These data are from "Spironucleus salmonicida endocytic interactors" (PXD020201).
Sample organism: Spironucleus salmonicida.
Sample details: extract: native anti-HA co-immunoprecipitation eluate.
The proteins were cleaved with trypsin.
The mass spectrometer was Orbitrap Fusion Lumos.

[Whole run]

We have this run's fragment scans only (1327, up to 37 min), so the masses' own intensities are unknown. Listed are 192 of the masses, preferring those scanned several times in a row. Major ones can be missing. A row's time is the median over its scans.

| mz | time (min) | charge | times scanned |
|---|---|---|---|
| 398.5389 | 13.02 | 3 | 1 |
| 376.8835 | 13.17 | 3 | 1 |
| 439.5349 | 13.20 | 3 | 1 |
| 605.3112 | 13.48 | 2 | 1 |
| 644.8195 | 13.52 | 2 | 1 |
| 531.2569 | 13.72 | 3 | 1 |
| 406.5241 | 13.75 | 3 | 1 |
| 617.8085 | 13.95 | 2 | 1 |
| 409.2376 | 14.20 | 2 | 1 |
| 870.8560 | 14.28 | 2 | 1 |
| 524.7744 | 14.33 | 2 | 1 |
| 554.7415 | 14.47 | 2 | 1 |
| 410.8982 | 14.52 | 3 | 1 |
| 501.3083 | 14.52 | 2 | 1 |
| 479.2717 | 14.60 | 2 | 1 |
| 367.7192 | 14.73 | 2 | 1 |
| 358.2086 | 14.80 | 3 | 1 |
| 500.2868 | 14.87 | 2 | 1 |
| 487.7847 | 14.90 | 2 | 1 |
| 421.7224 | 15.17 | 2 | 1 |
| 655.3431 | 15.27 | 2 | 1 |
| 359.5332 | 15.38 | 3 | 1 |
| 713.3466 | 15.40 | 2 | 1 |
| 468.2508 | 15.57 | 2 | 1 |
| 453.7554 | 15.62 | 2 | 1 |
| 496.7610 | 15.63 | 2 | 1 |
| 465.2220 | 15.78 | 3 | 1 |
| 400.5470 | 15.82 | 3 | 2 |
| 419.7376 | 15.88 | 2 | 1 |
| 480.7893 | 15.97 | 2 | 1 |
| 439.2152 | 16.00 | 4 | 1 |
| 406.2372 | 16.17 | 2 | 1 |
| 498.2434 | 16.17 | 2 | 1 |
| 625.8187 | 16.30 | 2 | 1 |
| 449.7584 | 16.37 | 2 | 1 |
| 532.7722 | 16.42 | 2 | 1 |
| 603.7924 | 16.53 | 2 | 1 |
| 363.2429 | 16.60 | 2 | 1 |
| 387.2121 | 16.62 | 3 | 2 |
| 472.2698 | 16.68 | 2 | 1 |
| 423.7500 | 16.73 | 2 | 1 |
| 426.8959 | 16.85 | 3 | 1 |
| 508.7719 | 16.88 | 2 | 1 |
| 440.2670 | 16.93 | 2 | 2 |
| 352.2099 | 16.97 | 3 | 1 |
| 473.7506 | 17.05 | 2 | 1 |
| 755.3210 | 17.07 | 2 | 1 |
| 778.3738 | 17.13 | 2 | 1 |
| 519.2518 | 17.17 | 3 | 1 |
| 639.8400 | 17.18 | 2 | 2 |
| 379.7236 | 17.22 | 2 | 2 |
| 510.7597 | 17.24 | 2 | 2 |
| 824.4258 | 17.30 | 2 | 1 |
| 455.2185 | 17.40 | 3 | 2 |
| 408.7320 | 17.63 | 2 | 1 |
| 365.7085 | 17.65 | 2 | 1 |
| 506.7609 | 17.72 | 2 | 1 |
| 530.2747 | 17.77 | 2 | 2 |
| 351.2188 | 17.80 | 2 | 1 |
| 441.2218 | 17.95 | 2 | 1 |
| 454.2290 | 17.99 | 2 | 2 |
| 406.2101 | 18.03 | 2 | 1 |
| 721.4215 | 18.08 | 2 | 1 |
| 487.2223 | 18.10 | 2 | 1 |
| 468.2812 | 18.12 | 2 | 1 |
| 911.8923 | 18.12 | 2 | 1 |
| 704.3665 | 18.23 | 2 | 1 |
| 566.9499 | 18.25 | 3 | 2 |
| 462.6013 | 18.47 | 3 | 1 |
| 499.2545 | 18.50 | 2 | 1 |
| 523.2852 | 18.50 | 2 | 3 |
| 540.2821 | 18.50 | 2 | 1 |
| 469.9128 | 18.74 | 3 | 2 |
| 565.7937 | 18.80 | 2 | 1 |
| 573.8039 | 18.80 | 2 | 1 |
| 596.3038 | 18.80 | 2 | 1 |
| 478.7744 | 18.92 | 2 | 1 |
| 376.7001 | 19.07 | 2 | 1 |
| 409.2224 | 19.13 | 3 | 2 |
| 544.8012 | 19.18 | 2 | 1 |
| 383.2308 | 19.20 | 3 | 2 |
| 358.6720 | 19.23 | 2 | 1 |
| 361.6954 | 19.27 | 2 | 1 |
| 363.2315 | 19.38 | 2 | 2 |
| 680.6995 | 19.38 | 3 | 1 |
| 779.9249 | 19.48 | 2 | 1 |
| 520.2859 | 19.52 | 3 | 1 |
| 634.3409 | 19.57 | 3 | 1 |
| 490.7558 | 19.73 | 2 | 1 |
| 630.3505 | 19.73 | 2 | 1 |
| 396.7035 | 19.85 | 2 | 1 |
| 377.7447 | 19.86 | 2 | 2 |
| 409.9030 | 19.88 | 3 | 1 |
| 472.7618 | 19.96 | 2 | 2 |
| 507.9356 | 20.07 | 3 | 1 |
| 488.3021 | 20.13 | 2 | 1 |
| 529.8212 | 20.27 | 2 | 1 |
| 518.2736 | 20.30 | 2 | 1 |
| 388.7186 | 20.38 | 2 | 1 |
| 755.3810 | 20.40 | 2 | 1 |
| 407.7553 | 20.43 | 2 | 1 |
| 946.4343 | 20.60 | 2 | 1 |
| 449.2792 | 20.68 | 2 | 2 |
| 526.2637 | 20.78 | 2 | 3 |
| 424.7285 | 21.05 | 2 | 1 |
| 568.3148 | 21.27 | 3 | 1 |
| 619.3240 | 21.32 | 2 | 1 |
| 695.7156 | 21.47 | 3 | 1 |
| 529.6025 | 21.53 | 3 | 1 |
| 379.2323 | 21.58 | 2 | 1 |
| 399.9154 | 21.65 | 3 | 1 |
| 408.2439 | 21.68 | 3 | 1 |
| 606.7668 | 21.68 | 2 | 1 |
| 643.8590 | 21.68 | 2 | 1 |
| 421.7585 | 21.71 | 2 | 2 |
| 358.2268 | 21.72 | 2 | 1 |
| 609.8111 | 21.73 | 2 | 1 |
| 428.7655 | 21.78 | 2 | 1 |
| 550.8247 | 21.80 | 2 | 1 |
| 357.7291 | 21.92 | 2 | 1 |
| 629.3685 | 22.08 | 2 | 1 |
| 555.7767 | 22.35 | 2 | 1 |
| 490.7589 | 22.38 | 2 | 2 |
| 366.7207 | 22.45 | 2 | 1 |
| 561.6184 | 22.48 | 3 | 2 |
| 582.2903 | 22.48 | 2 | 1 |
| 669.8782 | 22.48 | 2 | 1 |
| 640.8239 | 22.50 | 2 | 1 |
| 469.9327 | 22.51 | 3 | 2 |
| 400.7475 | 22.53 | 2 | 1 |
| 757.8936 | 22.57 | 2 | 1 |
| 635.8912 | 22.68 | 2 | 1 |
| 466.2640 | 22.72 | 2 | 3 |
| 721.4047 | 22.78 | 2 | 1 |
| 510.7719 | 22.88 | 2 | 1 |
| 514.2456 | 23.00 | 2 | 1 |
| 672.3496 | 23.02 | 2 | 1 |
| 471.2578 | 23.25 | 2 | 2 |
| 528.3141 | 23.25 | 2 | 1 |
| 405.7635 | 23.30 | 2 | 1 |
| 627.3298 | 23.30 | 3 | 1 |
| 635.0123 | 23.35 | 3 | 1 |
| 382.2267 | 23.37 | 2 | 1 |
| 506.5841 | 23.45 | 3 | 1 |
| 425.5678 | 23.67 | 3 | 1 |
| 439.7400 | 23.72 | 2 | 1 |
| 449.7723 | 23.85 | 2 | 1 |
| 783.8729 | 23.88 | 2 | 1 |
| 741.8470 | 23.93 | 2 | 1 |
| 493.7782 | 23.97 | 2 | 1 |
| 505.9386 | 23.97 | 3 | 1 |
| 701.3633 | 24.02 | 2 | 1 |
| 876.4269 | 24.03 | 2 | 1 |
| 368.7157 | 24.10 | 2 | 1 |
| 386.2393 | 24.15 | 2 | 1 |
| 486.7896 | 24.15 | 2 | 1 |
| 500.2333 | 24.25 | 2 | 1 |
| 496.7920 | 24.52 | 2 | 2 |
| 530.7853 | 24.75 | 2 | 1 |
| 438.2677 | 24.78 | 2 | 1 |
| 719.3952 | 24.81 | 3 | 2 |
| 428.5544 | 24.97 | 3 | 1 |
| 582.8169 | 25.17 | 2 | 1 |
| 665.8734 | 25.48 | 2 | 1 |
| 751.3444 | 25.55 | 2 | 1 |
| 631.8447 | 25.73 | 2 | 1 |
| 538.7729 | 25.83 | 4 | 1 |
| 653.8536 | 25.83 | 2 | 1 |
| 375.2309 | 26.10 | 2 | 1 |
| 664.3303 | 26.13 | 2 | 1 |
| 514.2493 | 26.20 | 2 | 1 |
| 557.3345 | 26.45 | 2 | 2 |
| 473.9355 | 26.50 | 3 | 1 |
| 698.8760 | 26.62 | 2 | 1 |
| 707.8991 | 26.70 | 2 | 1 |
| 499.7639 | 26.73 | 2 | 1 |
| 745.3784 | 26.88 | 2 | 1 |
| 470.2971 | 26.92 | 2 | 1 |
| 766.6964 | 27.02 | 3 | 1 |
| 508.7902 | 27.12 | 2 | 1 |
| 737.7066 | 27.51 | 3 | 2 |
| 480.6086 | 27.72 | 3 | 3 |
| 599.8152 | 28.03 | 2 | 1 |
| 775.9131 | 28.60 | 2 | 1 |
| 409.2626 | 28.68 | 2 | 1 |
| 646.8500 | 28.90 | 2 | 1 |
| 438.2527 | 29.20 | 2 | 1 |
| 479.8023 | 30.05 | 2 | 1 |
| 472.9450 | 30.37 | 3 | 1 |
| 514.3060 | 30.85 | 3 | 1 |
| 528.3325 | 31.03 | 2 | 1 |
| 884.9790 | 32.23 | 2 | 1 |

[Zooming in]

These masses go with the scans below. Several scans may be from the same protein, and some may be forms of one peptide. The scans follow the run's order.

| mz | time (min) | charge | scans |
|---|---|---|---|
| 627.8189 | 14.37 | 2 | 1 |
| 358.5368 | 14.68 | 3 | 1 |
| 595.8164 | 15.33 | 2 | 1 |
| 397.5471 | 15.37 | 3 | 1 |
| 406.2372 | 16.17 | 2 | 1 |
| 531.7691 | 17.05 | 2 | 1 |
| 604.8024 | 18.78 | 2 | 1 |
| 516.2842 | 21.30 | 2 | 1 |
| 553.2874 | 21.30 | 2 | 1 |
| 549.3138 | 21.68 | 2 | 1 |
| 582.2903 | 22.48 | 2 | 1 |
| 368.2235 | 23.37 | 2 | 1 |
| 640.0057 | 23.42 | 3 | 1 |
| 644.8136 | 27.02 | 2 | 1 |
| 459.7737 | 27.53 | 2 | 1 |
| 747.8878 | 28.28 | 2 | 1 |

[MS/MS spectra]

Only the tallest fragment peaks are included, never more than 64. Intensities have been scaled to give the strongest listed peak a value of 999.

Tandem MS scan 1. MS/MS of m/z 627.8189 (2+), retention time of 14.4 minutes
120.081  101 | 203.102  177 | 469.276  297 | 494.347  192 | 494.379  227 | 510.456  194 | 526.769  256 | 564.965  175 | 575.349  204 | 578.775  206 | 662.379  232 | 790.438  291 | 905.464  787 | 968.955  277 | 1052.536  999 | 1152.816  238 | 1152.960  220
Top hit: TTFDQSSGGVKK
Match confidence: 90%
Could also be: n/a
Protein: START domain-containing protein (SS50377_16635, V6LH08)
Matched peaks: y10 = 1052.536; y9 = 905.464; y8 = 790.438; y10 2+ = 526.769; y7 = 662.379; y6 = 575.349; b2 = 203.102; imm F = 120.081

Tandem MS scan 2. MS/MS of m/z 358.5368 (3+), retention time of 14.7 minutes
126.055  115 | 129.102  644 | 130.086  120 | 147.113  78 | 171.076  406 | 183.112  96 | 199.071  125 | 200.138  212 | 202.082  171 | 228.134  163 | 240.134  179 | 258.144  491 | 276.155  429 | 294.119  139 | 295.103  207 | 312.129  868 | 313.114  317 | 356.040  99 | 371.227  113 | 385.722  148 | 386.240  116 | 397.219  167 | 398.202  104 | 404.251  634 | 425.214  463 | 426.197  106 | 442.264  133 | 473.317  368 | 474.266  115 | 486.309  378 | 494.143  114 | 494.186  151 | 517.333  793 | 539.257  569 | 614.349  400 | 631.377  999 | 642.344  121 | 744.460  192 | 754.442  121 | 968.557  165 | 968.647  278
Top hit: QSNLNIKEK
Match confidence: 99%
Could also be: n/a
Protein: Uncharacterized protein (SS50377_14111, V6LN46)
Matched peaks: y5 = 631.377; b3-H2O = 312.129; y4 = 517.333; y1-H2O = 129.102; y3 = 404.251; b5-H2O = 539.257; y2-H2O = 258.144; b4-H2O = 425.214; y2 = 276.155; y5-NH3 = 614.349; b3-NH3 = 313.114; internal-NL-CO = 200.138; y6 = 744.460; internal-SN = 202.082; internal-NL = 228.134; b2-NH3 = 199.071; y1-NH3 = 130.086; y3-H2O = 386.240; internal-IKE = 371.227; b4-NH3 = 426.197; y1 = 147.113

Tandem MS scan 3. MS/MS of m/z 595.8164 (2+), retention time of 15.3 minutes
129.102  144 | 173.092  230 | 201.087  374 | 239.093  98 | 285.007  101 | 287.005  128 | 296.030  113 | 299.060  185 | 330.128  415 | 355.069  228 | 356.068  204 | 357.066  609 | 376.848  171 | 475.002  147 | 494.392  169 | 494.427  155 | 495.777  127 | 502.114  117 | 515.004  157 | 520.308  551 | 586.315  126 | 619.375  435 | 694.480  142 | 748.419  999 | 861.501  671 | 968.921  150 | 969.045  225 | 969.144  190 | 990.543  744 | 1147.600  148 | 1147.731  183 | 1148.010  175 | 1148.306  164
Top hit: AEEIEVTGSKK
Match confidence: 99%
Could also be: n/a
Protein: 40S ribosomal protein S7 (SS50377_11092, V6LX05)
Matched peaks: y7 = 748.419; y9 = 990.543; y8 = 861.501; y5 = 520.308; y6 = 619.375; b3 = 330.128; b2 = 201.087; a2 = 173.092; y1-H2O = 129.102; y9 2+ = 495.777

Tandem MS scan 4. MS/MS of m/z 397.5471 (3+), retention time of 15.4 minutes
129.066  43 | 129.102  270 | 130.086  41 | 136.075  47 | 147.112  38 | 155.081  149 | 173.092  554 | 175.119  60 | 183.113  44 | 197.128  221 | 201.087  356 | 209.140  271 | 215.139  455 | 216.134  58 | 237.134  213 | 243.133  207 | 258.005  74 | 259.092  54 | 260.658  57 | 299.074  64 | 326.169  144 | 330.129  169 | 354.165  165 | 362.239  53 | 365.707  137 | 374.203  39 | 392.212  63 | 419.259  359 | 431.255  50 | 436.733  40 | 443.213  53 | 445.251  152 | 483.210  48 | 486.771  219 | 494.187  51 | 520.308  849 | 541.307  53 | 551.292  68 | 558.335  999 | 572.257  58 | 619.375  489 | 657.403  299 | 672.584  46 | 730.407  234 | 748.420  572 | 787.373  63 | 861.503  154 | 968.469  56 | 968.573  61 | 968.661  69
The same neutral mass as scan 3, at another charge and at about the same time. Shared peaks include that scan's b2, b3, y5, y6, y7 and y8.
Top hit: AEEIEVTGSKK
Match confidence: 99%
Could also be: n/a
Protein: 40S ribosomal protein S7 (SS50377_11092, V6LX05)
Matched peaks: y5 = 520.308; y7 = 748.420; a2 = 173.092; y6 = 619.375; internal-EI-CO = 215.139; y4 = 419.259; b2 = 201.087; y1-H2O = 129.102; y7-H2O = 730.407; y9-H2O 2+ = 486.771; internal-EI = 243.133; b3 = 330.129; y8 = 861.503; y7-H2O 2+ = 365.707; y10-H2O 2+ = 551.292; internal-SK = 216.134; b5 = 572.257; y5 2+ = 260.658; internal-EE = 259.092; y3 = 362.239; b4 = 443.213; y8 2+ = 431.255; y1-NH3 = 130.086; internal-TGSK = 374.203; y1 = 147.112

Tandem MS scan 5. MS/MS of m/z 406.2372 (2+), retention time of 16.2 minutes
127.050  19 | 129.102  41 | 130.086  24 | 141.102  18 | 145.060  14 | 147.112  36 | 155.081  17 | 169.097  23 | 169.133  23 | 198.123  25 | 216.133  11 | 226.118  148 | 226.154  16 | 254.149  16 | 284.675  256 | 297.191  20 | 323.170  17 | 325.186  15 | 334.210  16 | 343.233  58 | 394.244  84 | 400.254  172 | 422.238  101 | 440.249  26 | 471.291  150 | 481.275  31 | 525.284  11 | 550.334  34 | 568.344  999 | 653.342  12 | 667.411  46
Top hit: GSVPAGPVK
Match confidence: 99%
Could also be: n/a
Protein: Uncharacterized protein (SS50377_11753, V6LTX0)
Matched peaks: y6 = 568.344; y6 2+ = 284.675; y4 = 400.254; y5 = 471.291; b3-H2O = 226.118; internal-PAGPV = 422.238; y3 = 343.233; y7 = 667.411; y1-H2O = 129.102; y1 = 147.112; y1-NH3 = 130.086; internal-PA = 169.097; b2-H2O = 127.050; internal-PA-CO = 141.102; b4-H2O = 323.170; internal-GP = 155.081; internal-GPV = 254.149; y7 2+ = 334.210; internal-VPAG = 325.186; b2 = 145.060; a3 = 216.133

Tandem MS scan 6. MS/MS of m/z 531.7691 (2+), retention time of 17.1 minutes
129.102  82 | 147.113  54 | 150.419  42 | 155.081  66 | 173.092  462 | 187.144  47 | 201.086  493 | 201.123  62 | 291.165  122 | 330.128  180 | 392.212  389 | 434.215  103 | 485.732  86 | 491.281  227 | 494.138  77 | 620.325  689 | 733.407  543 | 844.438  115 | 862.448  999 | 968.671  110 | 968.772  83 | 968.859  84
Relative to scan 3, the neutral mass is about 128.09 Da lighter. The peaks in common include scan 3's b2 and b3. Moved by the same mass: that scan's y5 to 392.212 (y4 here), y6 to 491.281 (y5 here), y7 to 620.325 (y6 here), y8 to 733.407 (y7 here), y9 to 862.448 (y8 here).
Top hit: AEEIEVTGSK
Match confidence: 99%
Could also be: n/a
Protein: 40S ribosomal protein S7 (SS50377_11092, V6LX05)
Matched peaks: y8 = 862.448; y6 = 620.325; y7 = 733.407; b2 = 201.086; a2 = 173.092; y4 = 392.212; y5 = 491.281; b3 = 330.128; y3 = 291.165; y8-H2O = 844.438; y1-H2O = 129.102; internal-VT = 201.123; y1 = 147.113

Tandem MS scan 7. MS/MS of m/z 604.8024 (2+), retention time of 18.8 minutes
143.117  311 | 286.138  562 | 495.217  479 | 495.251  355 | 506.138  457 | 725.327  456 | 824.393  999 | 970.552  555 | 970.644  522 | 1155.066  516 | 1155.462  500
Top hit: GIDVVTSDTSSK
Match confidence: 90%
Could also be: n/a
Protein: Hsp88-like protein (SS50377_12298, V6LTM7)
Matched peaks: y8 = 824.393; b3 = 286.138; y7 = 725.327; a2 = 143.117

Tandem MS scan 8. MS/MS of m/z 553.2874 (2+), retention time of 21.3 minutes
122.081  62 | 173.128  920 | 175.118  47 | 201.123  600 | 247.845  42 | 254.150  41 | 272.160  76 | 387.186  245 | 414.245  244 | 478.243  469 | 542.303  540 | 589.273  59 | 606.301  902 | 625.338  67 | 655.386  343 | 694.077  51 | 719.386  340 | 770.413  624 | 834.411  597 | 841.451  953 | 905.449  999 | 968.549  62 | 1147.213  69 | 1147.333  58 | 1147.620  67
Top hit: SLADIQGM(+15.99)VR
Match confidence: 99%
Could also be: n/a
Protein: a variant or close relative of Uncharacterized protein (SS50377_11753, V6LTX0)
Matched peaks: y8 = 905.449; y8-CH4SO = 841.451; a2 = 173.128; y5 = 606.301; y7-CH4SO = 770.413; b2 = 201.123; y7 = 834.411; y5-CH4SO = 542.303; y4 = 478.243; y6-CH4SO = 655.386; y6 = 719.386; b4 = 387.186; y4-CH4SO = 414.245; b3 = 272.160; y5-NH3 = 589.273; y1 = 175.118; b3-H2O = 254.150

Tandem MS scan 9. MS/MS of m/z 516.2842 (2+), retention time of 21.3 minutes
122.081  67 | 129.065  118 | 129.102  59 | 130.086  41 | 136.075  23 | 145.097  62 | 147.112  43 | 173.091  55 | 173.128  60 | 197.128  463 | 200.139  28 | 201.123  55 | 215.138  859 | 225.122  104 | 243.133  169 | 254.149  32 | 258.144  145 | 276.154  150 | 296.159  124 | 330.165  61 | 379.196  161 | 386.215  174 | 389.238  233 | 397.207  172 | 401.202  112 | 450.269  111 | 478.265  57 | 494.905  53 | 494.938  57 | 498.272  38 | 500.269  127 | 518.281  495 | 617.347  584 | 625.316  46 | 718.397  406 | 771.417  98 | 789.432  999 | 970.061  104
Top hit: EIATVEIEK
Match confidence: 99%
Could also be: n/a
Protein: EF-hand domain-containing protein (SS50377_14624, V6LLE4)
Matched peaks: y7 = 789.432; a2 = 215.138; y5 = 617.347; y4 = 518.281; y6 = 718.397; y3 = 389.238; y7-H2O 2+ = 386.215; b4-H2O = 397.207; b2 = 243.133; y2 = 276.154; y2-H2O = 258.144; y4-H2O = 500.269; b3-H2O = 296.159; internal-ATVE = 401.202; b2-H2O = 225.122; y7-H2O = 771.417; internal-AT-CO = 145.097; internal-TVE = 330.165; internal-TV-CO = 173.128; y1-H2O = 129.102; internal-AT = 173.091; internal-TV = 201.123; b6-H2O = 625.316; y1 = 147.112; y1-NH3 = 130.086

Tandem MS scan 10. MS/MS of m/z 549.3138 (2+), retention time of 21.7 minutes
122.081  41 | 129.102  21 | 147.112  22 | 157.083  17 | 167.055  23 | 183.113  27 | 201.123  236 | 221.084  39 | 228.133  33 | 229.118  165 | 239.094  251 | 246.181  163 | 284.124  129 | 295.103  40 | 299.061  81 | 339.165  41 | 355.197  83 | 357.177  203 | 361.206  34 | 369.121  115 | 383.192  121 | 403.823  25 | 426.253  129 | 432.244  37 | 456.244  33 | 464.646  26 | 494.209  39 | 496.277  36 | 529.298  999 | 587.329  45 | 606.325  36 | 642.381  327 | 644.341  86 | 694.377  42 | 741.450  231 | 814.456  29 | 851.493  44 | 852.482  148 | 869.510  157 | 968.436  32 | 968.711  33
Top hit: VEQVIPADVK
Match confidence: 99%
Could also be: n/a
Protein: Uncharacterized protein (SS50377_11753, V6LTX0)
Matched peaks: y5 = 529.298; y6 = 642.381; a2 = 201.123; y7 = 741.450; b3 = 357.177; b2 = 229.118; y2 = 246.181; y8 = 869.510; y8-NH3 = 852.482; y8-H2O 2+ = 426.253; internal-PAD = 284.124; internal-PADV = 383.192; y8-H2O = 851.493; b3-H2O = 339.165; y4 = 432.244; y3 = 361.206; internal-QV = 228.133; b4 = 456.244; y1 = 147.112; y1-H2O = 129.102

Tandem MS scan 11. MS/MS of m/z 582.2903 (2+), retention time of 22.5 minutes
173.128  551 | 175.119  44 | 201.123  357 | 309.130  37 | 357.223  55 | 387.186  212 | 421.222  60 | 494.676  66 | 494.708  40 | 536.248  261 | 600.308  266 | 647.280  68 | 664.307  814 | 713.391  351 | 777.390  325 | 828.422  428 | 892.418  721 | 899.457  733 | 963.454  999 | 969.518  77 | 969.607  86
Top hit: SLADIQDM(+15.99)VR
Match confidence: 99%
Could also be: n/a
Protein: Uncharacterized protein (SS50377_11753, V6LTX0)
Matched peaks: y8 = 963.454; y5 = 664.307; y8-CH4SO = 899.457; y7 = 892.418; a2 = 173.128; y7-CH4SO = 828.422; b2 = 201.123; y6-CH4SO = 713.391; y6 = 777.390; y5-CH4SO = 600.308; y4 = 536.248; b4 = 387.186; y5-NH3 = 647.280; y3 = 421.222; y3-CH4SO = 357.223; y1 = 175.119

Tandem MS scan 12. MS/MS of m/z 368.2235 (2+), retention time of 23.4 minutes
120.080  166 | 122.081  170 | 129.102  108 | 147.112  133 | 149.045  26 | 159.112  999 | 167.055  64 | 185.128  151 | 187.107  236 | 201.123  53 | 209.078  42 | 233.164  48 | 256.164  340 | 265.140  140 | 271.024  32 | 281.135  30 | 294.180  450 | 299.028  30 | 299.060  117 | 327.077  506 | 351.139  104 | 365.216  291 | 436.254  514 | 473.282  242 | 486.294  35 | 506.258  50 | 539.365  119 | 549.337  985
Top hit: SVIAAFK
Match confidence: 98%
Could also be: n/a
Protein: 40S ribosomal protein S7 (SS50377_11092, V6LX05)
Matched peaks: a2 = 159.112; y5 = 549.337; y4 = 436.254; y2 = 294.180; internal-IAA = 256.164; y3 = 365.216; b2 = 187.107; imm F = 120.080; internal-IA = 185.128; y1 = 147.112; y1-H2O = 129.102

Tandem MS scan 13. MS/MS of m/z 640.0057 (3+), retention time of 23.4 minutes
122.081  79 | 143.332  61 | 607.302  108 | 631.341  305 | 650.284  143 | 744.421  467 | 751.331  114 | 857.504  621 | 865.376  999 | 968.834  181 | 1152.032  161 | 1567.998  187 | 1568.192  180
Top hit: YRNTDTNPVILSVNSPK
Match confidence: 90%
Could also be: n/a
Protein: Uncharacterized protein (SS50377_15733, V6LIP7)
Matched peaks: b7 = 865.376; y8 = 857.504; y7 = 744.421; y6 = 631.341; b5 = 650.284; b6 = 751.331

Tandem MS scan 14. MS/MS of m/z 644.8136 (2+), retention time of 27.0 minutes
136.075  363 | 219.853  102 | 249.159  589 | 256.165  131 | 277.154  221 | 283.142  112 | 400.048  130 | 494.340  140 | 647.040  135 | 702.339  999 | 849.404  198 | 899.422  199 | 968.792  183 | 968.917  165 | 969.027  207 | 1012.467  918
Top hit: YIYFPSDEVR
Match confidence: 90%
Could also be: n/a
Protein: START domain-containing protein (SS50377_16635, V6LH08)
Matched peaks: y6 = 702.339; y8 = 1012.467; a2 = 249.159; imm Y = 136.075; b2 = 277.154; y7 = 849.404

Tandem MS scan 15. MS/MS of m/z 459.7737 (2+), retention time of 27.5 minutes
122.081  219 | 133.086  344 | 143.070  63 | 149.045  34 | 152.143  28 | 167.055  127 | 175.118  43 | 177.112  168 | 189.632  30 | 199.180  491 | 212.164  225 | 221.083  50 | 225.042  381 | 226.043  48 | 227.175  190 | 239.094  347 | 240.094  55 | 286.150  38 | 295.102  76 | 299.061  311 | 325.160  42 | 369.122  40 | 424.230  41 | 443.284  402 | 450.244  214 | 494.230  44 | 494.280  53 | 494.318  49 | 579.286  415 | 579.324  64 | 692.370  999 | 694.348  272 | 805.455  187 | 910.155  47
Top hit: LLIEFQR
Match confidence: 99%
Could also be: n/a
Protein: Uncharacterized protein (SS50377_14111, V6LN46)
Matched peaks: y5 = 692.370; a2 = 199.180; y4 = 579.286; y3 = 450.244; b2 = 227.175; y6 = 805.455; y1 = 175.118; y2-NH3 = 286.150

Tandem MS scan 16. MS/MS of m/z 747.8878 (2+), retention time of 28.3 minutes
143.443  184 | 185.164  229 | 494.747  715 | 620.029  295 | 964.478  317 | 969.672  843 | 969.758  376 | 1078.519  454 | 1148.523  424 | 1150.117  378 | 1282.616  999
Top hit: IVGFNADSQQFLR
Match confidence: 90%
Could also be: n/a
Protein: a variant or close relative of Uncharacterized protein (SS50377_15733, V6LIP7)
Matched peaks: y11 = 1282.616; y9 = 1078.519; y8 = 964.478; a2 = 185.164

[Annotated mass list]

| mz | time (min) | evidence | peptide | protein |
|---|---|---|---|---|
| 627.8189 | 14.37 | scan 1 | TTFDQSSGGVKK | START domain-containing protein (V6LH08) |
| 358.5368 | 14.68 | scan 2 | QSNLNIKEK | Uncharacterized protein (V6LN46) |
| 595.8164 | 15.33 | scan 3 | AEEIEVTGSKK | 40S ribosomal protein S7 (V6LX05) |
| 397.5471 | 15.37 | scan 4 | AEEIEVTGSKK | 40S ribosomal protein S7 (V6LX05) |
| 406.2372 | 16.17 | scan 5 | GSVPAGPVK | Uncharacterized protein (V6LTX0) |
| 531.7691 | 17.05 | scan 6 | AEEIEVTGSK | 40S ribosomal protein S7 (V6LX05) |
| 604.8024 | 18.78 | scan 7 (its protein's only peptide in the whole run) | GIDVVTSDTSSK | Hsp88-like protein (V6LTM7) (rests on one peptide) |
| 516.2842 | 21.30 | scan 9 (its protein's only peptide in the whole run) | EIATVEIEK | EF-hand domain-containing protein (V6LLE4) (rests on one peptide) |
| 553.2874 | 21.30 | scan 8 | SLADIQGM(+15.99)VR | a variant or close relative of Uncharacterized protein (V6LTX0) |
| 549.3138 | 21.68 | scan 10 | VEQVIPADVK | Uncharacterized protein (V6LTX0) |
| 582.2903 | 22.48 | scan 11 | SLADIQDM(+15.99)VR | Uncharacterized protein (V6LTX0) |
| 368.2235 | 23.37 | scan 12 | SVIAAFK | 40S ribosomal protein S7 (V6LX05) |
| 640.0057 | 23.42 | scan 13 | YRNTDTNPVILSVNSPK | Uncharacterized protein (V6LIP7) |
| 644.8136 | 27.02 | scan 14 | YIYFPSDEVR | START domain-containing protein (V6LH08) |
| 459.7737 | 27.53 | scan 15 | LLIEFQR | Uncharacterized protein (V6LN46) |
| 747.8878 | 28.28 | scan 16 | IVGFNADSQQFLR | a variant or close relative of Uncharacterized protein (V6LIP7) |

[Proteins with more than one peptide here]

- Scans 1 and 14: 2 peptides of START domain-containing protein (SS50377_16635, V6LH08). These scans cover residues 98-107 and 148-159 of its 233 residues.
- Scans 2 and 15: 2 peptides of Uncharacterized protein (SS50377_14111, V6LN46). These scans cover residues 84-99 of its 297 residues.
- Scans 3, 4, 6 and 12: 3 peptides of 40S ribosomal protein S7 (SS50377_11092, V6LX05). These scans cover residues 16-22 and 42-52 of its 173 residues.
- Scans 5, 8, 10 and 11: 4 peptides of Uncharacterized protein (SS50377_11753, V6LTX0) or of its close relatives.
- Scans 13 and 16: 2 peptides of Uncharacterized protein (SS50377_15733, V6LIP7) or of its close relatives.